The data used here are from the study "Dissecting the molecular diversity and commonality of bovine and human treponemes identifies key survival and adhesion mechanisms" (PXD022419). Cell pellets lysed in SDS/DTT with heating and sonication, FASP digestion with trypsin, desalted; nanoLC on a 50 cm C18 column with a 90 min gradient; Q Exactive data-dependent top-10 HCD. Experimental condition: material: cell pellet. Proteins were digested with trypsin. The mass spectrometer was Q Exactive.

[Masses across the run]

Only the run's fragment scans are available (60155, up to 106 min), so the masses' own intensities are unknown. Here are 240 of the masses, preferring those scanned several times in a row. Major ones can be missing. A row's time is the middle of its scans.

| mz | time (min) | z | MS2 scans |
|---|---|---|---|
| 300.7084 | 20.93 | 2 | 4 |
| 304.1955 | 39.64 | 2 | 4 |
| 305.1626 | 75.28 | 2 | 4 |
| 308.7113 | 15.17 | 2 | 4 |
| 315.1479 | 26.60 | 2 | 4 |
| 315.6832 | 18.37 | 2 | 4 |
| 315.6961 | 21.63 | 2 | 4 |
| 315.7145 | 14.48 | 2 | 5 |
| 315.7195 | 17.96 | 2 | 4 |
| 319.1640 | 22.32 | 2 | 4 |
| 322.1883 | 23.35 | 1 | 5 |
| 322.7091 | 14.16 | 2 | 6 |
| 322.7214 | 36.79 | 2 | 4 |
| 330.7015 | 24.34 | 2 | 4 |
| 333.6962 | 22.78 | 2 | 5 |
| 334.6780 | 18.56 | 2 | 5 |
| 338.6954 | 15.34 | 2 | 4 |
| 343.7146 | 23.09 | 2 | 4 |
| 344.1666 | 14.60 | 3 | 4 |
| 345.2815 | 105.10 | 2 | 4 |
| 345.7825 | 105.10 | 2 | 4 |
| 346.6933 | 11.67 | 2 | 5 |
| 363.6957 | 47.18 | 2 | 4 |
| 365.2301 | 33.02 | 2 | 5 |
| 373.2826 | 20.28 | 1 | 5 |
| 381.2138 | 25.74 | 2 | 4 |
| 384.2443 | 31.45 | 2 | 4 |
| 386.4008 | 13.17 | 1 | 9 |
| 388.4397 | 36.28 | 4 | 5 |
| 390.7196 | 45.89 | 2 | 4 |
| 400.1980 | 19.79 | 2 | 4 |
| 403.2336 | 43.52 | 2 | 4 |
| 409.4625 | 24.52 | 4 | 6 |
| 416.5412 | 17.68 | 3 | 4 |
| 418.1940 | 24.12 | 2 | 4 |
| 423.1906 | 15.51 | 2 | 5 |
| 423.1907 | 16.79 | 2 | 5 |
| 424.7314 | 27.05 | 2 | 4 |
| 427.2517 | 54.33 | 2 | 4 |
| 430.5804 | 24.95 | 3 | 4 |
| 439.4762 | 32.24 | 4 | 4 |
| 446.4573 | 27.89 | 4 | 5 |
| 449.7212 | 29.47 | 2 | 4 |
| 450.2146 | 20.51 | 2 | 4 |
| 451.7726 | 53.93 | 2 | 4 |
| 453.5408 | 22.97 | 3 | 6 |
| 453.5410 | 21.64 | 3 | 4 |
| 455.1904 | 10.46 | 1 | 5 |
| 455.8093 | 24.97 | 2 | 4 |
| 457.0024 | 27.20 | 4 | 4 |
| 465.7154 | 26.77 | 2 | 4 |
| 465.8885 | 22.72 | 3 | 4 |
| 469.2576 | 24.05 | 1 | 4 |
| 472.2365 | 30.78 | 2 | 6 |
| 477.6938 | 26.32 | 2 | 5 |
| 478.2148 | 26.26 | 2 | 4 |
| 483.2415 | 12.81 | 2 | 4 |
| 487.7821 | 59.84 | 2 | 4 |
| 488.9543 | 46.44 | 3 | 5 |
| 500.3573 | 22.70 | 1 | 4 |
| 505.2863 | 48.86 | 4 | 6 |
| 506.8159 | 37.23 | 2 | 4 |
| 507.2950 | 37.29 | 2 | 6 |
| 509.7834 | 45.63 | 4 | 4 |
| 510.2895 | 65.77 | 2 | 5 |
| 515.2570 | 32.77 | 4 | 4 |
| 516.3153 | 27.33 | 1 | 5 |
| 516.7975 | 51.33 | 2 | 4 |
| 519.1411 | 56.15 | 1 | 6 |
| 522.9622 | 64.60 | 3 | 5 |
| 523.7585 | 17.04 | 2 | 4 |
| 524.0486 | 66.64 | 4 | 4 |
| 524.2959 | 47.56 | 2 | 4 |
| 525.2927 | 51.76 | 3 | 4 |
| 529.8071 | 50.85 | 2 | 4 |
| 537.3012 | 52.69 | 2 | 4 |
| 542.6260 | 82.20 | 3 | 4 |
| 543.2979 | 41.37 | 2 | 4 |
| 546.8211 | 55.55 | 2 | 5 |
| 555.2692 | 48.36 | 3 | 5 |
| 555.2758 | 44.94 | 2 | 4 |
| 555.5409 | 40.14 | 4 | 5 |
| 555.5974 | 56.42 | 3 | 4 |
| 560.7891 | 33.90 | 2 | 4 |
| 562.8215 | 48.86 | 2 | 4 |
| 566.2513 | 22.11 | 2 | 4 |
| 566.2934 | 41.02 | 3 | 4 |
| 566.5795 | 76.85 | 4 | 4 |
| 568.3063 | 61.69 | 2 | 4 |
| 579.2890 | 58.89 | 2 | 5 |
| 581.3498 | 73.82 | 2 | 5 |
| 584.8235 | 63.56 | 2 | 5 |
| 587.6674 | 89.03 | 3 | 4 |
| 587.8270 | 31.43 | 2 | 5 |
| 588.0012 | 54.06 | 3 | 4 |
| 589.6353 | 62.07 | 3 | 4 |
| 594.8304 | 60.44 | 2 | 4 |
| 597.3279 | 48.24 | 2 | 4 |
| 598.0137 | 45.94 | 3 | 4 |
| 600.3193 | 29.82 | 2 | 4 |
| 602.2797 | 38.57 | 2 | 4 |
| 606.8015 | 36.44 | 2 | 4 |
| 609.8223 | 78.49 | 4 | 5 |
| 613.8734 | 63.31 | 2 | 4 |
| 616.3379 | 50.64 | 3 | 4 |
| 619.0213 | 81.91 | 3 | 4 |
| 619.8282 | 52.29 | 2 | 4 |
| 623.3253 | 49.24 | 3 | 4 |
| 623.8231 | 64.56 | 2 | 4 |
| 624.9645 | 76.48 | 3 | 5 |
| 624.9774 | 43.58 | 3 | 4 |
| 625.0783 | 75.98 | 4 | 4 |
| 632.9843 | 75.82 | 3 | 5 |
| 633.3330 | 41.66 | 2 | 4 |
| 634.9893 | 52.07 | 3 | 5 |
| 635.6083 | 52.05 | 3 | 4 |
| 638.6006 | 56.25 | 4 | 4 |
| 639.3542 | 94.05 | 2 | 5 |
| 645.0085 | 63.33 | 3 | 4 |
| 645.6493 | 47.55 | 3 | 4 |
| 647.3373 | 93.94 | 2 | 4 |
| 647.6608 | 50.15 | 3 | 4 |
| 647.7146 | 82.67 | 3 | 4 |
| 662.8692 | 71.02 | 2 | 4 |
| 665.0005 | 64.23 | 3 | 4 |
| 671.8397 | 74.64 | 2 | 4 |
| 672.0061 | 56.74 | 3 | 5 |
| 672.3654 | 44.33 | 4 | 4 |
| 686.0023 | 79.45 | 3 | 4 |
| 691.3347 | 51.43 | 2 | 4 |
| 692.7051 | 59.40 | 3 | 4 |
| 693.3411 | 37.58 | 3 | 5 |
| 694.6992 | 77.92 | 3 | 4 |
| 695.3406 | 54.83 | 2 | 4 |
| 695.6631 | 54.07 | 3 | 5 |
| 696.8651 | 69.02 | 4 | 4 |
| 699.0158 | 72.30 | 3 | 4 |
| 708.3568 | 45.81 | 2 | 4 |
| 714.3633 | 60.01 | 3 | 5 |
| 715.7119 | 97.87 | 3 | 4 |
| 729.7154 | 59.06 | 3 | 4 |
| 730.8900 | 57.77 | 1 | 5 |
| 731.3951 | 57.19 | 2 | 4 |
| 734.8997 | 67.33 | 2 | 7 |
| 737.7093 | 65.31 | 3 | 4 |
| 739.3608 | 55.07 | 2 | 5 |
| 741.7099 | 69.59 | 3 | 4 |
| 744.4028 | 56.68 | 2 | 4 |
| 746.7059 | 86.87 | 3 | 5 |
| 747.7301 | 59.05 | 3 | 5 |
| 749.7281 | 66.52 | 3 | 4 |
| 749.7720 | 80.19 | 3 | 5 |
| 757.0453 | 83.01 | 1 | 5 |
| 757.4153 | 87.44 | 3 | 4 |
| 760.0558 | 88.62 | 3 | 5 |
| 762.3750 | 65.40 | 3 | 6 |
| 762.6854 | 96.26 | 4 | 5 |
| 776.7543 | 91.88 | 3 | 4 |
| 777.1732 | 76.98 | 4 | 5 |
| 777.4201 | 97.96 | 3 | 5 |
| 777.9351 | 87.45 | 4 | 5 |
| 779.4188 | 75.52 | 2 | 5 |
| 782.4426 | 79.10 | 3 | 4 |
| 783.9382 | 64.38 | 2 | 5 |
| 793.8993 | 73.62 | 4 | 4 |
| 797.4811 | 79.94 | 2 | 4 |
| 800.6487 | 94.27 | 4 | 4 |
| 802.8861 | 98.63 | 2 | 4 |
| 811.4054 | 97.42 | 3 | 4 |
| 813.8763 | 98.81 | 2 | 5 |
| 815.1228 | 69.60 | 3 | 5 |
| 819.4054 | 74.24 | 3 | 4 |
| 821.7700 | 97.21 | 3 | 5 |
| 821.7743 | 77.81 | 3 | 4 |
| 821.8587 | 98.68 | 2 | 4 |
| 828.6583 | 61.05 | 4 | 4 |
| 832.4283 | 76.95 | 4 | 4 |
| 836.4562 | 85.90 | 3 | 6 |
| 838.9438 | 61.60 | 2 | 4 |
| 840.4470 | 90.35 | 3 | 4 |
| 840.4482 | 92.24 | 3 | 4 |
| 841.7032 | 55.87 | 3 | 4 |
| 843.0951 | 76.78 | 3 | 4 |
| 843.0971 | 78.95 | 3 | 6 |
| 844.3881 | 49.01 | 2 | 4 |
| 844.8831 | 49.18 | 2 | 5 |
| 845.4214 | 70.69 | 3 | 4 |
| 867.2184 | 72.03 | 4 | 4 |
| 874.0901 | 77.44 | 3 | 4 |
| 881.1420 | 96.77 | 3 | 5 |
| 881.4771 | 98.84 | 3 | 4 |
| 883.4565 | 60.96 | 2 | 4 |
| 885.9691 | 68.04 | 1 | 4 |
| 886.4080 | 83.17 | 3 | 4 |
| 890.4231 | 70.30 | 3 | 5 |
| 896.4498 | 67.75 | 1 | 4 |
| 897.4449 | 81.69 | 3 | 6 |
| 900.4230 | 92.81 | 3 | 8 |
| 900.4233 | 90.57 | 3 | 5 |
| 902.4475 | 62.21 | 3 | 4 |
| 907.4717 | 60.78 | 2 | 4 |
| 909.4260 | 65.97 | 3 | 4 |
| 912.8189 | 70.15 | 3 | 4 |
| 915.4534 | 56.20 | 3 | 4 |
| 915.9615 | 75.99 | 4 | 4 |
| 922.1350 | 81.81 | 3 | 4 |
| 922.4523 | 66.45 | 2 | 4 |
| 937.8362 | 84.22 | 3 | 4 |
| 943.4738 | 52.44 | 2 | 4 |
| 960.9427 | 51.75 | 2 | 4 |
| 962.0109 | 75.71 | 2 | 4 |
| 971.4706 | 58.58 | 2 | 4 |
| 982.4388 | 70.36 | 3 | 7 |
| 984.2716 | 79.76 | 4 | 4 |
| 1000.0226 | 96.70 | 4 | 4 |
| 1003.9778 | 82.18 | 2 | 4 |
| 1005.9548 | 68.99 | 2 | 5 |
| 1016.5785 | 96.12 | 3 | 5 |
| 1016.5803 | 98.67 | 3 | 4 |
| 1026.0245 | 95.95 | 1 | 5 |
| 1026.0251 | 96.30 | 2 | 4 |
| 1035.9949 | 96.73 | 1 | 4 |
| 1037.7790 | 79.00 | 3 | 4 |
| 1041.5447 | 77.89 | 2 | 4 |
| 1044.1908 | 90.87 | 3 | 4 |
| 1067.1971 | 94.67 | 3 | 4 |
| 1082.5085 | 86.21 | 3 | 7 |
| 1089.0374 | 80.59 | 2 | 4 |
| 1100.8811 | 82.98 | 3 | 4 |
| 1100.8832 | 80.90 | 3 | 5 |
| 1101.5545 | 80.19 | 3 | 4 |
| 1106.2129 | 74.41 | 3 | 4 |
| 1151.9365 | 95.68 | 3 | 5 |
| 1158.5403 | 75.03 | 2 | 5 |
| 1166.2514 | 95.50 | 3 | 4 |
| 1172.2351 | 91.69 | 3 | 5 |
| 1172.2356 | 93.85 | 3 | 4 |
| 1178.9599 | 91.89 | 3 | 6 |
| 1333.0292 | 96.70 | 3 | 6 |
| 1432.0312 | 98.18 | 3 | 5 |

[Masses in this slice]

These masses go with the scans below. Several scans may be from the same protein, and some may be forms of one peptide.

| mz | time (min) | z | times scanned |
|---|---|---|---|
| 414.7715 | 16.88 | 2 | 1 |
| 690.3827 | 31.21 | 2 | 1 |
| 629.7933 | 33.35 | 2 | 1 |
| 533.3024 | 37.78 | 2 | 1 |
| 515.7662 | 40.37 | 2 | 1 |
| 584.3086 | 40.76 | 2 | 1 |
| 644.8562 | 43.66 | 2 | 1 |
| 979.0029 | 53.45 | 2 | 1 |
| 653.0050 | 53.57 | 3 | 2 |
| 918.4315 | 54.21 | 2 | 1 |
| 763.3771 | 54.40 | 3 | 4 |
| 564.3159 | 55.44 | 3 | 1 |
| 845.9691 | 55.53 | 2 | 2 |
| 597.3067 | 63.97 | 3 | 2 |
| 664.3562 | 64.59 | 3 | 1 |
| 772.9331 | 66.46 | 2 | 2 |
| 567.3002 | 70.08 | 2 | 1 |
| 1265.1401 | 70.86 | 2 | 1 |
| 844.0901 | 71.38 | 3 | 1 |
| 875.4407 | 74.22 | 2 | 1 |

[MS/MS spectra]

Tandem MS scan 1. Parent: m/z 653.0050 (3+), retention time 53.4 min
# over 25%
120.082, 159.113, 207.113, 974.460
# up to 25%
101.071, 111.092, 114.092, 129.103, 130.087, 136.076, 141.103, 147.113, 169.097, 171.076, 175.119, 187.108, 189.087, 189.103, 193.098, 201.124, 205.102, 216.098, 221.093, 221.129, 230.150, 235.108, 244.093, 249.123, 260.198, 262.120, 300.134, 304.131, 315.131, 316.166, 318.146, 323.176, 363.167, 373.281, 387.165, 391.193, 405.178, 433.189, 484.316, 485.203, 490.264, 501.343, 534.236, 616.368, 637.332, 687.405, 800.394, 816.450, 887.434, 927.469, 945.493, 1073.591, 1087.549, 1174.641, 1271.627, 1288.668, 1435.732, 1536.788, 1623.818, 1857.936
Peak labels:
| m/z | ion |
|---|---|
| 147.113 | y1 |
| 260.198 | y2 |
| 373.281 | y3 |
| 501.343 | y4 |
| 616.368 | y5 |
| 687.405 | y6 |
| 816.450 | y7 |
| 945.493 | y8 |
| 1073.591 | y9 |
| 1174.641 | y10 |
| 1288.668 | y11 |
| 1435.732 | y12 |
| 1536.788 | y13 |
| 1623.818 | y14 |
| 1857.936 | y16 |
| 187.108 | b2 |
| 129.103 | y1-H2O |
| 130.087 | y1-NH3 |
| 484.316 | y4-NH3 |
| 927.469 | y8-H2O |
| 1271.627 | y11-NH3 |
| 169.097 | b2-H2O |
| 316.166 | b3-H2O |
| 159.113 | a2 |
| 171.076 | internal ST-H2O |
| 189.087 | internal ST |
| 207.113 | internal SF-CO |
| 216.098 | internal NT |
| 221.129 | internal TF-CO |
| 230.150 | internal TK |
| 235.108 | internal SF |
| 244.093 | internal DQ |
| 249.123 | internal TF |
| 262.120 | internal FN |
| 315.131 | internal ADQ |
| 363.167 | internal TFN |
| 101.071 | imm Q |
| 120.082 | imm F |
Ranked matches:
1. VSFSTFNTKEEADQLLK: very high, 99%
Protein: Putative cysteine desulfurase family protein (TPHV1_150046, A0A0B7GRC4, Treponema phagedenis)

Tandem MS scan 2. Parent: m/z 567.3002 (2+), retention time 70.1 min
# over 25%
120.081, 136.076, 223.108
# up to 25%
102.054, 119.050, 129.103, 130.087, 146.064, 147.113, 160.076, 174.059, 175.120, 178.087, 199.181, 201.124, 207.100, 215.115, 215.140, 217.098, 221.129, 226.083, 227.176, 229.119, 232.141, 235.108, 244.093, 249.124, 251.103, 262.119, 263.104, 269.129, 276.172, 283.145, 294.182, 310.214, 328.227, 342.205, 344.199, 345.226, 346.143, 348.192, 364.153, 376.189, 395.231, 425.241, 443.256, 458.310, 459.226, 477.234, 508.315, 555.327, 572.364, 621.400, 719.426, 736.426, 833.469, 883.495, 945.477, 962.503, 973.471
Peak labels:
| m/z | ion |
|---|---|
| 147.113 | y1 |
| 294.182 | y2 |
| 395.231 | y3 |
| 508.315 | y4 |
| 621.400 | y5 |
| 736.426 | y6 |
| 883.495 | y7 |
| 251.103 | b2 |
| 129.103 | y1-H2O |
| 130.087 | y1-NH3 |
| 276.172 | y2-H2O |
| 223.108 | a2 |
| 199.181 | internal IL-CO |
| 201.124 | internal DI-CO |
| 215.140 | internal LT |
| 221.129 | internal TF-CO |
| 227.176 | internal IL |
| 229.119 | internal DI |
| 235.108 | internal FD-CO |
| 249.124 | internal TF |
| 263.104 | internal FD |
| 310.214 | internal ILT-H2O |
| 328.227 | internal ILT |
| 342.205 | internal DIL |
| 376.189 | internal FDI |
| 120.081 | imm F |
| 136.076 | imm Y |
Ranked matches:
1. SYFDILTFK: very high, 99%
Protein: Lipoprotein (FUT82_01820, A0AAF1DBI8, Treponema phagedenis)

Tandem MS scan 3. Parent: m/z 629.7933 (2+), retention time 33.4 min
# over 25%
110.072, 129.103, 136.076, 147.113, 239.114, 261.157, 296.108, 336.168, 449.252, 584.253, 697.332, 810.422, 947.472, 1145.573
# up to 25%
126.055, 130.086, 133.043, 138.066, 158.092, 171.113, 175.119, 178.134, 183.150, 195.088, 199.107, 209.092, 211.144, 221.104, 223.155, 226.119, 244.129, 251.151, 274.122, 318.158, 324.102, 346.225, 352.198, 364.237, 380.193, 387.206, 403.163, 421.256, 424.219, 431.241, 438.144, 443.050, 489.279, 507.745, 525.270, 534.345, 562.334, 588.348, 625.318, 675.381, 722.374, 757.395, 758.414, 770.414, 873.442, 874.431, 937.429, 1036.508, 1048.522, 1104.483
Peak labels:
| m/z | ion |
|---|---|
| 175.119 | y1 |
| 489.279 | y4 |
| 588.348 | y5 |
| 675.381 | y6 |
| 158.092 | y1-NH3 |
| 758.414 | y7-CH4SO |
| 873.442 | y8-CH4SO |
| 1036.508 | y9-CH4SO |
| 136.076 | imm Y |
Ranked matches:
1. GTYDM[Oxidation]SVNSLR: high, 90%
Protein: Putative cysteine desulfurase family protein (TPHV1_150046, A0A0B7GRC4, Treponema phagedenis)
Looks chimeric with: IPTHIIC[Carbamidomethyl]YNK [z=2] - y1 147.113, b2 211.144, y2 261.157, y3 424.219, b4 449.252, b5 562.334, y4 584.253, y5 697.332, y6 810.422, y7 947.472, y8 1048.522, y9 1145.573

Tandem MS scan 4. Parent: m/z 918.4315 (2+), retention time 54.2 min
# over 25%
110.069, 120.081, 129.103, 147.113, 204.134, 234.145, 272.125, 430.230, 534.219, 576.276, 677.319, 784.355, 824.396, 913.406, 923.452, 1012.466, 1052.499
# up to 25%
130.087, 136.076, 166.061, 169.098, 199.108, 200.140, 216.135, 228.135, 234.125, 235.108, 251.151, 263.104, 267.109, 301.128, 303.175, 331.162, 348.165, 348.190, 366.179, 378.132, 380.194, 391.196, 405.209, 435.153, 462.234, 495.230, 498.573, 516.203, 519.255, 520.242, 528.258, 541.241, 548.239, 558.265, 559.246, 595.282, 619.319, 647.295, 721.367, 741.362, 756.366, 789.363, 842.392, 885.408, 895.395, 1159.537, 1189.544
Peak labels:
| m/z | ion |
|---|---|
| 147.113 | y1 |
| 234.145 | y2 |
| 348.190 | y3 |
| 405.209 | y4 |
| 462.234 | y5 |
| 519.255 | y6 |
| 576.276 | y7 |
| 677.319 | y8 |
| 824.396 | y9 |
| 923.452 | y10 |
| 1052.499 | y11 |
| 1189.544 | y12 |
| 595.282 | y12++ |
| 272.125 | b3 |
| 534.219 | b5 |
| 647.295 | b6 |
| 784.355 | b7 |
| 913.406 | b8 |
| 1012.466 | b9 |
| 1159.537 | b10 |
| 130.087 | y1-NH3 |
| 216.135 | y2-H2O |
| 331.162 | y3-NH3 |
| 558.265 | y7-H2O |
| 559.246 | y7-NH3 |
| 516.203 | b5-H2O |
| 895.395 | b8-H2O |
| 129.103 | a2 |
| 756.366 | a7 |
| 885.408 | a8 |
| 235.108 | internal DF-CO |
| 251.151 | internal LH |
| 263.104 | internal DF |
| 267.109 | internal HE |
| 366.179 | internal DLH |
| 378.132 | internal DFD |
| 380.194 | internal LHE |
| 435.153 | internal GDFD |
| 110.069 | imm H |
| 120.081 | imm F |
Ranked matches:
1. VGDFDLHEVFTGGGGNSK: very high, 99%
Protein: Putative cysteine desulfurase family protein (TPHV1_150046, A0A0B7GRC4, Treponema phagedenis)

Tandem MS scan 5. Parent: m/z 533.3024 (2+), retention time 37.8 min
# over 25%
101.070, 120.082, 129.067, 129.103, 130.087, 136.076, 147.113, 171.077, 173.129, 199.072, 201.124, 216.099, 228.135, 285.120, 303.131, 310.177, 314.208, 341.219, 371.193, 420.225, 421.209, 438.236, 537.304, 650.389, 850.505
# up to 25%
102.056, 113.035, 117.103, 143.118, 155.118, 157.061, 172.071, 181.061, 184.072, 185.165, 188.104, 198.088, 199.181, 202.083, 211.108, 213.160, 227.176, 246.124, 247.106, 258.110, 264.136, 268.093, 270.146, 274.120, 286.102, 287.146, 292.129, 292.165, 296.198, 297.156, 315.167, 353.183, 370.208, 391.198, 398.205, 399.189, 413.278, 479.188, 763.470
Peak labels:
| m/z | ion |
|---|---|
| 147.113 | y1 |
| 310.177 | y2 |
| 438.236 | y3 |
| 537.304 | y4 |
| 650.389 | y5 |
| 763.470 | y6 |
| 850.505 | y7 |
| 216.099 | b2 |
| 303.131 | b3 |
| 129.103 | y1-H2O |
| 130.087 | y1-NH3 |
| 292.165 | y2-H2O |
| 420.225 | y3-H2O |
| 421.209 | y3-NH3 |
| 198.088 | b2-H2O |
| 199.072 | b2-NH3 |
| 285.120 | b3-H2O |
| 286.102 | b3-NH3 |
| 398.205 | b4-H2O |
| 399.189 | b4-NH3 |
| 188.104 | a2 |
| 173.129 | internal SL-CO |
| 184.072 | internal NS-H2O |
| 185.165 | internal IV-CO |
| 199.181 | internal LI-CO |
| 201.124 | internal SL |
| 202.083 | internal NS |
| 213.160 | internal IV |
| 227.176 | internal LI |
| 228.135 | internal VQ |
| 264.136 | internal QY-CO |
| 292.129 | internal QY |
| 296.198 | internal SLI-H2O |
| 297.156 | internal NSL-H2O |
| 314.208 | internal SLI |
| 315.167 | internal NSL |
| 341.219 | internal IVQ |
| 391.198 | internal VQY |
| 413.278 | internal SLIV |
| 101.070 | imm Q |
| 136.076 | imm Y |
Ranked matches:
1. TNSLIVQYK: very high, 99%
Protein: Lipoprotein (FUT82_01820, A0AAF1DBI8, Treponema phagedenis)

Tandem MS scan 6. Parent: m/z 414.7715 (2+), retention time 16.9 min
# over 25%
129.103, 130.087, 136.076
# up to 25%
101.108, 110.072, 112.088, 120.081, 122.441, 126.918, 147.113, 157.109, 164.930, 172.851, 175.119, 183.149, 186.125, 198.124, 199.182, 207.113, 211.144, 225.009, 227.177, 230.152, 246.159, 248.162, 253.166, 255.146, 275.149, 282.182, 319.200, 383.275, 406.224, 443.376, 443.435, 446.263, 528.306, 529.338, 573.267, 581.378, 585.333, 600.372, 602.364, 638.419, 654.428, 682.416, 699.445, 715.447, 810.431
Peak labels:
| m/z | ion |
|---|---|
| 147.113 | y1 |
| 248.162 | y2 |
| 446.263 | y4 |
| 602.364 | y5 |
| 715.447 | y6 |
| 227.177 | b2 |
| 383.275 | b3 |
| 581.378 | b5 |
| 682.416 | b6 |
| 129.103 | y1-H2O |
| 130.087 | y1-NH3 |
| 230.152 | y2-H2O |
| 585.333 | y5-NH3 |
| 282.182 | b5-H2O++ |
| 199.182 | a2 |
| 654.428 | a6 |
| 101.108 | imm K |
| 112.088 | imm R-NH3 |
Ranked matches:
1. LIRPTTK: very high, 99%
Protein: Putative cysteine desulfurase family protein (TPHV1_150046, A0A0B7GRC4, Treponema phagedenis)

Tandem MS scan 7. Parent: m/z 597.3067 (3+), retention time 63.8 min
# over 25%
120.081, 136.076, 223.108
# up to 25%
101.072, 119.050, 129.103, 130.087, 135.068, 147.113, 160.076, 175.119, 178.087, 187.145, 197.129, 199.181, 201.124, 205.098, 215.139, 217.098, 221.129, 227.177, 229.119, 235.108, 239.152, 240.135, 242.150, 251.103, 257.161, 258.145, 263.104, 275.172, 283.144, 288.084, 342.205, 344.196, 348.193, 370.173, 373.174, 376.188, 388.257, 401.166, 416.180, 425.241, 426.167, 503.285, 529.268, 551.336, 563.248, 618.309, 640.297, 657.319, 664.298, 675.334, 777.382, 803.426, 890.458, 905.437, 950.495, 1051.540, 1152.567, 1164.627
Compared with scan 2, this peptide measures about 656.31 Da heavier. The peaks in common include that scan's b2 and y1. Shifted by that mass: that scan's y2 to 950.495 (y8 here), y3 to 1051.540 (y9 here), y4 to 1164.627 (y10 here).
Peak labels:
| m/z | ion |
|---|---|
| 147.113 | y1 |
| 275.172 | y2 |
| 388.257 | y3 |
| 503.285 | y4 |
| 618.309 | y5 |
| 675.334 | y6 |
| 803.426 | y7 |
| 950.495 | y8 |
| 1051.540 | y9 |
| 1164.627 | y10 |
| 251.103 | b2 |
| 129.103 | y1-H2O |
| 130.087 | y1-NH3 |
| 257.161 | y2-H2O |
| 258.145 | y2-NH3 |
| 657.319 | y6-H2O |
| 223.108 | a2 |
| 370.173 | a3 |
| 187.145 | internal LT-CO |
| 197.129 | internal LT-H2O |
| 199.181 | internal IL-CO |
| 201.124 | internal DI-CO |
| 215.139 | internal LT |
| 227.177 | internal IL |
| 229.119 | internal DI |
| 235.108 | internal FD-CO |
| 242.150 | internal LQ |
| 263.104 | internal FD |
| 288.084 | internal GDD |
| 342.205 | internal DIL |
| 376.188 | internal FDI |
| 401.166 | internal GDDL |
| 416.180 | internal KGDD |
| 426.167 | internal YFD |
| 101.072 | imm Q |
| 120.081 | imm F |
| 136.076 | imm Y |
Ranked matches:
1. SYFDILTFKGDDLQK: very high, 99%
Protein: Lipoprotein (FUT82_01820, A0AAF1DBI8, Treponema phagedenis)

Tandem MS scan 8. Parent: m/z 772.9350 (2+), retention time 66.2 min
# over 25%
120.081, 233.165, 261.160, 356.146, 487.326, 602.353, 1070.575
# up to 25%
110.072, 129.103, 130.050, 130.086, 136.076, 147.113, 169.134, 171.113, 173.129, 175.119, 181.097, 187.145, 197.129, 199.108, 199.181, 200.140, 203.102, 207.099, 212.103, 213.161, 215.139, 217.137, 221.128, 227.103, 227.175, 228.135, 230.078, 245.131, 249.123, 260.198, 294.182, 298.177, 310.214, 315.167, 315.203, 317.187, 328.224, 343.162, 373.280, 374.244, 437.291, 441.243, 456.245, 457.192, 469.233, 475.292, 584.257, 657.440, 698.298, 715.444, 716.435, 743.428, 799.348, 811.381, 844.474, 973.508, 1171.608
Peak labels:
| m/z | ion |
|---|---|
| 147.113 | y1 |
| 260.198 | y2 |
| 373.280 | y3 |
| 487.326 | y4 |
| 602.353 | y5 |
| 715.444 | y6 |
| 844.474 | y7 |
| 1070.575 | y9 |
| 1171.608 | y10 |
| 261.160 | b2 |
| 374.244 | b3 |
| 475.292 | b4 |
| 129.103 | y1-H2O |
| 130.086 | y1-NH3 |
| 233.165 | a2 |
| 171.113 | internal TP-CO |
| 181.097 | internal TP-H2O |
| 187.145 | internal IT-CO |
| 197.129 | internal IT-H2O |
| 199.108 | internal TP |
| 199.181 | internal II-CO |
| 200.140 | internal NI-CO |
| 215.139 | internal IT |
| 227.103 | internal PE |
| 227.175 | internal II |
| 228.135 | internal NI |
| 230.078 | internal N[Deamidated]N |
| 310.214 | internal IIT-H2O |
| 328.224 | internal IIT |
| 343.162 | internal IN[Deamidated]N |
| 356.146 | internal PEE |
| 456.245 | internal IN[Deamidated]NI |
| 457.192 | internal TPEE |
| 469.233 | internal PEEI |
| 584.257 | internal PEEIN[Deamidated] |
| 698.298 | internal PEEIN[Deamidated]N |
| 120.081 | imm F |
Ranked matches:
1. FIITPEEIN[Deamidated]NILK: high, 95%
Protein: Lipoprotein (FUT82_01820, A0AAF1DBI8, Treponema phagedenis)

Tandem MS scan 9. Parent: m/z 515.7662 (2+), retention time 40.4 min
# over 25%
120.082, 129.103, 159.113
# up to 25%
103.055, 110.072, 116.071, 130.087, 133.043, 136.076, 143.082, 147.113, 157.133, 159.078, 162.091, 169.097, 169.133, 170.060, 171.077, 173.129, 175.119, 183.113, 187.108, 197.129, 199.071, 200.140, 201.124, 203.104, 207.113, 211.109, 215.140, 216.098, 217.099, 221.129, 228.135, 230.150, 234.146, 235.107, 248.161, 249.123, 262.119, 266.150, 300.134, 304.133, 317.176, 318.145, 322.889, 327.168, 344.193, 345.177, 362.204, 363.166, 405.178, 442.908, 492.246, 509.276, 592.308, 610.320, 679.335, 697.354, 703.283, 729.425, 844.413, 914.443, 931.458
Against scan 1, this peptide measures about 926.48 Da lighter. Recurring here: that scan's b2 and y1. Moved by the same mass: scan 1's y10 to 248.161 (y2 here), y13 to 610.320 (y5 here), y14 to 697.354 (y6 here), y16 to 931.458 (y8 here).
Peak labels:
| m/z | ion |
|---|---|
| 147.113 | y1 |
| 248.161 | y2 |
| 362.204 | y3 |
| 509.276 | y4 |
| 610.320 | y5 |
| 697.354 | y6 |
| 931.458 | y8 |
| 187.108 | b2 |
| 129.103 | y1-H2O |
| 130.087 | y1-NH3 |
| 230.150 | y2-H2O |
| 344.193 | y3-H2O |
| 345.177 | y3-NH3 |
| 492.246 | y4-NH3 |
| 592.308 | y5-H2O |
| 169.097 | b2-H2O |
| 159.113 | a2 |
| 207.113 | internal SF-CO |
| 216.098 | internal NT |
| 217.099 | internal SF-H2O |
| 221.129 | internal TF-CO |
| 235.107 | internal SF |
| 249.123 | internal TF |
| 262.119 | internal FN |
| 363.166 | internal TFN |
| 120.082 | imm F |
Ranked matches:
1. VSFSTFNTK: very high, 99%
Protein: Putative cysteine desulfurase family protein (TPHV1_150046, A0A0B7GRC4, Treponema phagedenis)

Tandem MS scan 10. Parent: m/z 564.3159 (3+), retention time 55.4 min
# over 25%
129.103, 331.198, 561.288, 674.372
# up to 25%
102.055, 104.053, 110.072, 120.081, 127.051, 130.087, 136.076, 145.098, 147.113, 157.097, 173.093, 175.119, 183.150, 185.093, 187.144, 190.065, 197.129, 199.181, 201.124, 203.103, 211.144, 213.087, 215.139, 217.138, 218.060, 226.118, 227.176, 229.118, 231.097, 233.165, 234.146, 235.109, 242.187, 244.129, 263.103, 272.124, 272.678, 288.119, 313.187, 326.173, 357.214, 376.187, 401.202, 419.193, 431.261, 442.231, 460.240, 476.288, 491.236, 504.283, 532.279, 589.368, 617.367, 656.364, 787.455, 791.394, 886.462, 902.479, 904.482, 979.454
Peak labels:
| m/z | ion |
|---|---|
| 147.113 | y1 |
| 234.146 | y2 |
| 331.198 | y3 |
| 460.240 | y4 |
| 561.288 | y5 |
| 674.372 | y6 |
| 787.455 | y7 |
| 902.479 | y8 |
| 242.187 | b2 |
| 357.214 | b3 |
| 504.283 | b4 |
| 617.367 | b5 |
| 904.482 | b8 |
| 129.103 | y1-H2O |
| 130.087 | y1-NH3 |
| 313.187 | y3-H2O |
| 157.097 | y3-H2O++ |
| 442.231 | y4-H2O |
| 656.364 | y6-H2O |
| 244.129 | b4-NH3++ |
| 886.462 | b8-H2O |
| 476.288 | a4 |
| 589.368 | a5 |
| 145.098 | internal TA-CO |
| 173.093 | internal TA |
| 185.093 | internal PS |
| 187.144 | internal IT-CO |
| 197.129 | internal IT-H2O |
| 199.181 | internal IL-CO |
| 201.124 | internal DI-CO |
| 203.103 | internal TE-CO |
| 213.087 | internal TE-H2O |
| 215.139 | internal IT |
| 227.176 | internal IL |
| 229.118 | internal DI |
| 231.097 | internal TE |
| 235.109 | internal DF-CO |
| 263.103 | internal DF |
| 288.119 | internal TAD |
| 376.187 | internal DFI |
| 401.202 | internal ITAD |
| 102.055 | imm E |
| 120.081 | imm F |
Ranked matches:
1. IKDFITADILTEPSK: very high, 99%
Protein: Lipoprotein (FUT82_01820, A0AAF1DBI8, Treponema phagedenis)

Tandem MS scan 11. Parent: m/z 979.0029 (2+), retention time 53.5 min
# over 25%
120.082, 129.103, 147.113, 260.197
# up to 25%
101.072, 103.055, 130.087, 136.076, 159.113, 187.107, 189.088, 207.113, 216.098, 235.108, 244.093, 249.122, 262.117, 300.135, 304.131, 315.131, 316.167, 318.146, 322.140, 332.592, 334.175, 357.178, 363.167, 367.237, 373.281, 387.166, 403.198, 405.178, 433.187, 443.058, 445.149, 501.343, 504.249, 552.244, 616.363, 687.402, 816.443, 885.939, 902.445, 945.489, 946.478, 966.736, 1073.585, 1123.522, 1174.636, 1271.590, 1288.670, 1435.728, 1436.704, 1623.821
Same neutral mass as scan 1, in a different charge state and at about the same time. Shared peaks include that scan's y6, y7, y8, y9, y10, y11, y12 and y14.
Peak labels:
| m/z | ion |
|---|---|
| 147.113 | y1 |
| 260.197 | y2 |
| 373.281 | y3 |
| 501.343 | y4 |
| 616.363 | y5 |
| 687.402 | y6 |
| 816.443 | y7 |
| 945.489 | y8 |
| 1073.585 | y9 |
| 1174.636 | y10 |
| 1288.670 | y11 |
| 1435.728 | y12 |
| 1623.821 | y14 |
| 885.939 | y15++ |
| 187.107 | b2 |
| 334.175 | b3 |
| 129.103 | y1-H2O |
| 130.087 | y1-NH3 |
| 316.167 | b3-H2O |
| 403.198 | b4-H2O |
| 504.249 | b5-H2O |
| 159.113 | a2 |
| 189.088 | internal ST |
| 207.113 | internal SF-CO |
| 216.098 | internal NT |
| 235.108 | internal SF |
| 244.093 | internal DQ |
| 249.122 | internal TF |
| 262.117 | internal FN |
| 304.131 | internal SFS-H2O |
| 315.131 | internal ADQ |
| 322.140 | internal SFS |
| 357.178 | internal DQL |
| 363.167 | internal TFN |
| 101.072 | imm Q |
| 120.082 | imm F |
Ranked matches:
1. VSFSTFNTKEEADQLLK: very high, 99%
Protein: Putative cysteine desulfurase family protein (TPHV1_150046, A0A0B7GRC4, Treponema phagedenis)

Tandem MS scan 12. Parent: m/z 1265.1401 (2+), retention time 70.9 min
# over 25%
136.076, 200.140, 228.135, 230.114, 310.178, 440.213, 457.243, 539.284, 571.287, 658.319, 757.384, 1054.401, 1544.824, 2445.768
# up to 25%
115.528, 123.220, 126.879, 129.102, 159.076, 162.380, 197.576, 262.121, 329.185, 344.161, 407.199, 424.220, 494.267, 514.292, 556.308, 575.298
Peak labels:
| m/z | ion |
|---|---|
| 310.178 | y2 |
| 424.220 | y3 |
| 571.287 | y4 |
| 658.319 | y5 |
| 757.384 | y6 |
| 228.135 | b2 |
| 329.185 | b3 |
| 457.243 | b5 |
| 556.308 | b6 |
| 129.102 | y1-H2O |
| 407.199 | y3-NH3 |
| 440.213 | b5-NH3 |
| 539.284 | b6-NH3 |
| 200.140 | a2 |
| 159.076 | internal TG |
| 230.114 | internal TGA |
| 262.121 | internal FN |
| 136.076 | imm Y |
Ranked matches:
1. NLTGAVLYNEIENNGGIVSFNYK: high, 90%
Protein: Putative cysteine desulfurase family protein (TPHV1_150046, A0A0B7GRC4, Treponema phagedenis)

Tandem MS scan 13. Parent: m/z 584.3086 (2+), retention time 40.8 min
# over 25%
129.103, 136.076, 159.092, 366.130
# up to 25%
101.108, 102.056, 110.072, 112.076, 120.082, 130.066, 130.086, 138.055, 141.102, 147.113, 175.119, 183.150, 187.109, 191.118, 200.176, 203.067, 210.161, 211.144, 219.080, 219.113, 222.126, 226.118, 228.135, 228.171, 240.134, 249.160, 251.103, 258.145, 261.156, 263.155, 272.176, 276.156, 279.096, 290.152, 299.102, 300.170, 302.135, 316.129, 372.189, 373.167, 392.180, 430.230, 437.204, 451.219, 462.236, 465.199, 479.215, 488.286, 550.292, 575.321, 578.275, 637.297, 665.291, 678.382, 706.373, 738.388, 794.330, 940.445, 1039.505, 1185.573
Peak labels:
| m/z | ion |
|---|---|
| 147.113 | y1 |
| 276.156 | y2 |
| 462.236 | y3 |
| 575.321 | y4 |
| 738.388 | y5 |
| 940.445 | y7 |
| 1039.505 | y8 |
| 228.171 | b2 |
| 430.230 | b4 |
| 706.373 | b6 |
| 129.103 | y1-H2O |
| 130.086 | y1-NH3 |
| 258.145 | y2-H2O |
| 210.161 | b2-H2O |
| 211.144 | b2-NH3 |
| 101.108 | a1 |
| 200.176 | a2 |
| 678.382 | a6 |
| 187.109 | internal VS |
| 203.067 | internal SD |
| 251.103 | internal DY-CO |
| 272.176 | internal LW-CO |
| 279.096 | internal DY |
| 300.170 | internal LW |
| 302.135 | internal VSD |
| 316.129 | internal WE |
| 366.130 | internal SDY |
| 392.180 | internal DYL |
| 465.199 | internal VSDY |
| 479.215 | internal SDYL |
| 102.056 | imm E |
| 136.076 | imm Y |
| 159.092 | imm W |
Ranked matches:
1. KVSDYLWEK: very high, 99%
Protein: Putative cysteine desulfurase family protein (TPHV1_150046, A0A0B7GRC4, Treponema phagedenis)

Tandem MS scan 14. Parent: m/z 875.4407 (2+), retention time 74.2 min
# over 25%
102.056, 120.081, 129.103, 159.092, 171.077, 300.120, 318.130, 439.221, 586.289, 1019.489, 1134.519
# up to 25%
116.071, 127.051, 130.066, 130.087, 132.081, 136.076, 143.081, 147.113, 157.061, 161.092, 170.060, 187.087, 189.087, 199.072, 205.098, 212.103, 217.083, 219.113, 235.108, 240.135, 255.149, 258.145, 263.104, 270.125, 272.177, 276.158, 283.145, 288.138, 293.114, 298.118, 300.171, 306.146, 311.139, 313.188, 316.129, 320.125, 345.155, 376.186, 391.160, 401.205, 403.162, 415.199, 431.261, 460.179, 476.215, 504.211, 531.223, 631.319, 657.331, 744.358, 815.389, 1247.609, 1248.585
Peak labels: none made
Ranked matches: no reliable match
Seems to contain ions of: TSEWLDGFASAFYEK [z=2] - y1 147.113, b2 189.087, y2 276.158, b3 318.130, y3 439.221, b4 504.211, y4 586.289, y6 744.358, y7 815.389, y9 1019.489

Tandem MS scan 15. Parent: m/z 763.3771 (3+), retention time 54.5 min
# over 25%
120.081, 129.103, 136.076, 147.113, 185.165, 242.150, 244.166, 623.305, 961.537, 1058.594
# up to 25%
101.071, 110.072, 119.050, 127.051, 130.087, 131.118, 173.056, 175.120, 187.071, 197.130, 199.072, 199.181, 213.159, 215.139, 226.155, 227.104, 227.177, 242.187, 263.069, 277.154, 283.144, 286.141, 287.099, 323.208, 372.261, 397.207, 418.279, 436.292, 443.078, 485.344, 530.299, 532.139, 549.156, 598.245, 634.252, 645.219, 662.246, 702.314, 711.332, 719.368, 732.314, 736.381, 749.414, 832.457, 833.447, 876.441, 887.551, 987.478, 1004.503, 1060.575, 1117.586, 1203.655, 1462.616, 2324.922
Peak labels:
| m/z | ion |
|---|---|
| 147.113 | y1 |
| 244.166 | y2 |
| 372.261 | y3 |
| 485.344 | y4 |
| 887.551 | y8 |
| 1203.655 | y11 |
| 263.069 | b2 |
| 549.156 | b5 |
| 662.246 | b6 |
| 129.103 | y1-H2O |
| 130.087 | y1-NH3 |
| 226.155 | y2-H2O |
| 199.072 | b2-CH4SO |
| 532.139 | b5-NH3 |
| 598.245 | b6-CH4SO |
| 645.219 | b6-NH3 |
| 711.332 | b7-CH4SO |
| 634.252 | a6 |
| 287.099 | internal DGN |
| 120.081 | imm F |
| 136.076 | imm Y |
Ranked matches:
1. M[Oxidation]DDGNIIYFDNSSTTLIKPK: high, 90%
Protein: Putative cysteine desulfurase family protein (TPHV1_150046, A0A0B7GRC4, Treponema phagedenis)
Looks chimeric with: GDIYKGELQLIPPKLPESYK [z=3] - b2 173.056, b3 286.141, y3 397.207, y5 623.305, b8 876.441, y8 961.537, b9 1004.503, y9 1058.594, b10 1117.586

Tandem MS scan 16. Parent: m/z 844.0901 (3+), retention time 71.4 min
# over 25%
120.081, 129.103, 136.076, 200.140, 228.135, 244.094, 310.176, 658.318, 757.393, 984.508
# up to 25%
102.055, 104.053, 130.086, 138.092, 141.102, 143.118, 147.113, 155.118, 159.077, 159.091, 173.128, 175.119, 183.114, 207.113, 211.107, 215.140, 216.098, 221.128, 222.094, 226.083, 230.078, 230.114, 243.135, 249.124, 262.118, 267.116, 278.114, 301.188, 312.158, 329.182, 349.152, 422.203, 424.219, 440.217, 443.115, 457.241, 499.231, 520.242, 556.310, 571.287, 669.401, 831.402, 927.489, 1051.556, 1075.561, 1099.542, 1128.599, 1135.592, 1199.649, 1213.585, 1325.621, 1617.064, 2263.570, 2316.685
Against scan 12, the neutral mass is about 0.98 Da heavier. Recurring here: that scan's b3, b5, b6, y2, y3, y4, y5 and y6.
Peak labels:
| m/z | ion |
|---|---|
| 147.113 | y1 |
| 310.176 | y2 |
| 424.219 | y3 |
| 571.287 | y4 |
| 658.318 | y5 |
| 757.393 | y6 |
| 927.489 | y8 |
| 984.508 | y9 |
| 1099.542 | y10 |
| 1213.585 | y11 |
| 228.135 | b2 |
| 329.182 | b3 |
| 457.241 | b5 |
| 556.310 | b6 |
| 669.401 | b7 |
| 129.103 | y1-H2O |
| 130.086 | y1-NH3 |
| 1325.621 | y12-NH3 |
| 211.107 | b2-NH3 |
| 312.158 | b3-NH3 |
| 440.217 | b5-NH3 |
| 200.140 | a2 |
| 301.188 | a3 |
| 159.077 | internal TG |
| 215.140 | internal LT |
| 216.098 | internal NE-CO |
| 226.083 | internal NE-H2O |
| 230.078 | internal NN[Deamidated] |
| 230.114 | internal TGA |
| 243.135 | internal EI |
| 244.094 | internal NE |
| 262.118 | internal FN |
| 278.114 | internal YN |
| 349.152 | internal SFN |
| 520.242 | internal LYNE |
| 102.055 | imm E |
| 120.081 | imm F |
| 136.076 | imm Y |
Ranked matches:
1. NLTGAVLYNEIENN[Deamidated]GGIVSFNYK: high, 90%
Protein: Putative cysteine desulfurase family protein (TPHV1_150046, A0A0B7GRC4, Treponema phagedenis)

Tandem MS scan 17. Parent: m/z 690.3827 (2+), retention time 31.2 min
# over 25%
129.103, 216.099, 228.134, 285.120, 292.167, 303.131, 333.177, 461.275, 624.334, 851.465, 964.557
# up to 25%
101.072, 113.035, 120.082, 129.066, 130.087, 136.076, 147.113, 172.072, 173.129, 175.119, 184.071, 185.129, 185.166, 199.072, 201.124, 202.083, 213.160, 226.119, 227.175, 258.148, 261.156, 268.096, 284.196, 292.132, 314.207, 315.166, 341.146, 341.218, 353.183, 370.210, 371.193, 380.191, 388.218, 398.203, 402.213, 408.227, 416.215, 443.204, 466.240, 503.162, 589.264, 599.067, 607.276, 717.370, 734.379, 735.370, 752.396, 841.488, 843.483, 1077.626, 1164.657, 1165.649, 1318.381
Relative to scan 5, this peptide measures about 314.16 Da heavier. Shared peaks include scan 5's b2, b3 and y1. Shifted by that mass: scan 5's y2 to 624.334 (y5 here), y3 to 752.396 (y6 here), y4 to 851.465 (y7 here), y5 to 964.557 (y8 here), y6 to 1077.626 (y9 here).
Peak labels:
| m/z | ion |
|---|---|
| 147.113 | y1 |
| 333.177 | y3 |
| 461.275 | y4 |
| 624.334 | y5 |
| 752.396 | y6 |
| 851.465 | y7 |
| 964.557 | y8 |
| 1077.626 | y9 |
| 1164.657 | y10 |
| 216.099 | b2 |
| 303.131 | b3 |
| 416.215 | b4 |
| 129.103 | y1-H2O |
| 130.087 | y1-NH3 |
| 258.148 | y2-H2O |
| 315.166 | y3-H2O |
| 734.379 | y6-H2O |
| 735.370 | y6-NH3 |
| 199.072 | b2-NH3 |
| 285.120 | b3-H2O |
| 398.203 | b4-H2O |
| 388.218 | a4 |
| 173.129 | internal SL-CO |
| 184.071 | internal NS-H2O |
| 185.166 | internal IV-CO |
| 201.124 | internal SL |
| 202.083 | internal NS |
| 213.160 | internal IV |
| 227.175 | internal LI |
| 228.134 | internal VQ |
| 292.132 | internal QY |
| 292.167 | internal YK |
| 314.207 | internal SLI |
| 341.218 | internal IVQ |
| 101.072 | imm Q |
| 136.076 | imm Y |
Ranked matches:
1. TNSLIVQYKGEK: very high, 99%
Protein: Lipoprotein (FUT82_01820, A0AAF1DBI8, Treponema phagedenis)

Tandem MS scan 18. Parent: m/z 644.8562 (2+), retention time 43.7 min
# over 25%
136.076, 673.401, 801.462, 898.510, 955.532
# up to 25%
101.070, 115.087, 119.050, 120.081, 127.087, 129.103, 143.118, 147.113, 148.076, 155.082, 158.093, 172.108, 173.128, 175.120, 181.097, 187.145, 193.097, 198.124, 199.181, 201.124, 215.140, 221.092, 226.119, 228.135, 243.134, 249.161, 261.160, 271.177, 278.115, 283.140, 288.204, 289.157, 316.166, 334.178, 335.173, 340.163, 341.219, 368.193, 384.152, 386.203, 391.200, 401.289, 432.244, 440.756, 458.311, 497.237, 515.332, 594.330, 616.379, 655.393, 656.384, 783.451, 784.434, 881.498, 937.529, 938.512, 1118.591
Peak labels:
| m/z | ion |
|---|---|
| 175.120 | y1 |
| 288.204 | y2 |
| 401.289 | y3 |
| 458.311 | y4 |
| 515.332 | y5 |
| 616.379 | y6 |
| 673.401 | y7 |
| 801.462 | y8 |
| 898.510 | y9 |
| 955.532 | y10 |
| 1118.591 | y11 |
| 334.178 | b3 |
| 391.200 | b4 |
| 158.093 | y1-NH3 |
| 271.177 | y2-NH3 |
| 655.393 | y7-H2O |
| 783.451 | y8-H2O |
| 784.434 | y8-NH3 |
| 440.756 | y9-H2O++ |
| 937.529 | y10-H2O |
| 938.512 | y10-NH3 |
| 316.166 | b3-H2O |
| 143.118 | a2 |
| 127.087 | internal GP-CO |
| 155.082 | internal GP |
| 193.097 | internal YG-CO |
| 198.124 | internal PQ-CO |
| 221.092 | internal YG |
| 226.119 | internal PQ |
| 228.135 | internal GGI |
| 283.140 | internal GPQ |
| 340.163 | internal GPQG |
| 341.219 | internal GGII |
| 101.070 | imm Q |
| 136.076 | imm Y |
Ranked matches:
1. GLYGPQGTGGIIR: very high, 99%
Protein: Putative cysteine desulfurase family protein (TPHV1_150046, A0A0B7GRC4, Treponema phagedenis)

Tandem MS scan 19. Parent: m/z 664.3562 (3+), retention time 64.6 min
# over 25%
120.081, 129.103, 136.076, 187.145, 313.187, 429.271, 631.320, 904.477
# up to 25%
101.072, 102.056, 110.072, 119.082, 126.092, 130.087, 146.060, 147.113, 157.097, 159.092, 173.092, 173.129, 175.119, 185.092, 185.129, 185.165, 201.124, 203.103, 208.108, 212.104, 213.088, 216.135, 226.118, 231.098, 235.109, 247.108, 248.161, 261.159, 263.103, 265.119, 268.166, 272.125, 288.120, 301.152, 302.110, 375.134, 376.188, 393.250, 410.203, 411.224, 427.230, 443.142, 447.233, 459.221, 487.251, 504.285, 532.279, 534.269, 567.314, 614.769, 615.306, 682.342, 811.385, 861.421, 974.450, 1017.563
Against scan 10, the neutral mass is about 300.12 Da heavier. Shared peaks include that scan's b4 and b8. Moved by the same mass: scan 10's y1 to 447.233 (y3 here), y2 to 534.269 (y4 here), y3 to 631.320 (y5 here), y5 to 861.421 (y7 here).
Peak labels:
| m/z | ion |
|---|---|
| 447.233 | y3 |
| 534.269 | y4 |
| 631.320 | y5 |
| 861.421 | y7 |
| 504.285 | b4 |
| 904.477 | b8 |
| 1017.563 | b9 |
| 302.110 | y2-NH3 |
| 487.251 | b4-NH3 |
| 288.120 | internal TAD |
| 313.187 | internal PSK |
| 376.188 | internal DFI |
| 427.230 | internal PSKN |
| 102.056 | imm E |
| 120.081 | imm F |
| 159.092 | imm W |
Ranked matches:
1. IKDFITADILTEPSKNW: high, 90%
Protein: Lipoprotein (FUT82_01820, A0AAF1DBI8, Treponema phagedenis)
Looks chimeric with: TQAITYVLEYEDGVYTK [z=3] - y1 147.113, y2 248.161, b3 301.152, y3 411.224, y5 567.314, y6 682.342, y7 811.385, y8 974.450

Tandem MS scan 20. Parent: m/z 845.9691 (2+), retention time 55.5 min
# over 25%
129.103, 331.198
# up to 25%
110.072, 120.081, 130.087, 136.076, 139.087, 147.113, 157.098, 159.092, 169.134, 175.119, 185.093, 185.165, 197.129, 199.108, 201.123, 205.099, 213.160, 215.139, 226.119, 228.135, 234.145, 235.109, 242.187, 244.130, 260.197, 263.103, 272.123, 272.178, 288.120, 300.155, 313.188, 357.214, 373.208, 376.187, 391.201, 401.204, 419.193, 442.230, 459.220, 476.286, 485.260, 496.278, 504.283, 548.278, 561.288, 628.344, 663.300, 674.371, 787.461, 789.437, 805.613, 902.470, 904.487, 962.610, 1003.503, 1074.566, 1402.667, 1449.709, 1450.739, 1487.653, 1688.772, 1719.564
The same neutral mass as scan 10, in a different charge state and at about the same time. The peaks in common include scan 10's b4, b8, y1, y2, y3, y5, y6 and y7.
Peak labels:
| m/z | ion |
|---|---|
| 147.113 | y1 |
| 234.145 | y2 |
| 331.198 | y3 |
| 561.288 | y5 |
| 674.371 | y6 |
| 787.461 | y7 |
| 1074.566 | y10 |
| 242.187 | b2 |
| 357.214 | b3 |
| 504.283 | b4 |
| 904.487 | b8 |
| 129.103 | y1-H2O |
| 130.087 | y1-NH3 |
| 313.188 | y3-H2O |
| 442.230 | y4-H2O |
| 476.286 | a4 |
| 288.120 | internal TAD |
| 300.155 | internal ADI |
| 376.187 | internal DFI |
| 391.201 | internal KDF |
| 401.204 | internal ITAD |
| 120.081 | imm F |
Ranked matches:
1. IKDFITADILTEPSK: very high, 99%
Protein: Lipoprotein (FUT82_01820, A0AAF1DBI8, Treponema phagedenis)

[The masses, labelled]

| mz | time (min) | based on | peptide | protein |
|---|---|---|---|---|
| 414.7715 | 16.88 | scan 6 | LIRPTTK | Putative cysteine desulfurase family protein (A0A0B7GRC4) |
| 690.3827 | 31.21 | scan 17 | TNSLIVQYKGEK | Lipoprotein (A0AAF1DBI8) |
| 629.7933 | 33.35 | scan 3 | GTYDM[Oxidation]SVNSLR | Putative cysteine desulfurase family protein (A0A0B7GRC4) |
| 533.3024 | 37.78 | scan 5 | TNSLIVQYK | Lipoprotein (A0AAF1DBI8) |
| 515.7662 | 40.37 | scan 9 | VSFSTFNTK | Putative cysteine desulfurase family protein (A0A0B7GRC4) |
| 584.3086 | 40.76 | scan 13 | KVSDYLWEK | Putative cysteine desulfurase family protein (A0A0B7GRC4) |
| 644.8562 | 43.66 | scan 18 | GLYGPQGTGGIIR | Putative cysteine desulfurase family protein (A0A0B7GRC4) |
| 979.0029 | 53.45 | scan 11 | VSFSTFNTKEEADQLLK | Putative cysteine desulfurase family protein (A0A0B7GRC4) |
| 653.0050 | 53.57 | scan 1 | VSFSTFNTKEEADQLLK | Putative cysteine desulfurase family protein (A0A0B7GRC4) |
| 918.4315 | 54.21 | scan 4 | VGDFDLHEVFTGGGGNSK | Putative cysteine desulfurase family protein (A0A0B7GRC4) |
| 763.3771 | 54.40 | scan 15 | M[Oxidation]DDGNIIYFDNSSTTLIKPK | Putative cysteine desulfurase family protein (A0A0B7GRC4) |
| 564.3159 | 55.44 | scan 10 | IKDFITADILTEPSK | Lipoprotein (A0AAF1DBI8) |
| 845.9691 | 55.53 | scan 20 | IKDFITADILTEPSK | Lipoprotein (A0AAF1DBI8) |
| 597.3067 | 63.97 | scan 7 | SYFDILTFKGDDLQK | Lipoprotein (A0AAF1DBI8) |
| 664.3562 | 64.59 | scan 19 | IKDFITADILTEPSKNW | Lipoprotein (A0AAF1DBI8) |
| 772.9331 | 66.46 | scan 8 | FIITPEEIN[Deamidated]NILK | Lipoprotein (A0AAF1DBI8) |
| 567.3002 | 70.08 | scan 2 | SYFDILTFK | Lipoprotein (A0AAF1DBI8) |
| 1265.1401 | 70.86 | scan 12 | NLTGAVLYNEIENNGGIVSFNYK | Putative cysteine desulfurase family protein (A0A0B7GRC4) |
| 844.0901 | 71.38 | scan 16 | NLTGAVLYNEIENN[Deamidated]GGIVSFNYK | Putative cysteine desulfurase family protein (A0A0B7GRC4) |
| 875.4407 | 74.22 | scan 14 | unknown | - |

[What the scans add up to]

- Scans 1, 3, 4, 6, 9, 11, 12, 13, 15, 16 and 18: 9 peptides of Putative cysteine desulfurase family protein (TPHV1_150046, A0A0B7GRC4, Treponema phagedenis). These scans cover residues 1-20, 41-51, 139-145, 208-238, 294-316, 322-330 and 359-375 of its 381 residues.
- Scans 2, 5, 7, 8, 10, 17, 19 and 20: 7 peptides of Lipoprotein (FUT82_01820, A0AAF1DBI8, Treponema phagedenis). These scans cover residues 150-206 of its 206 residues.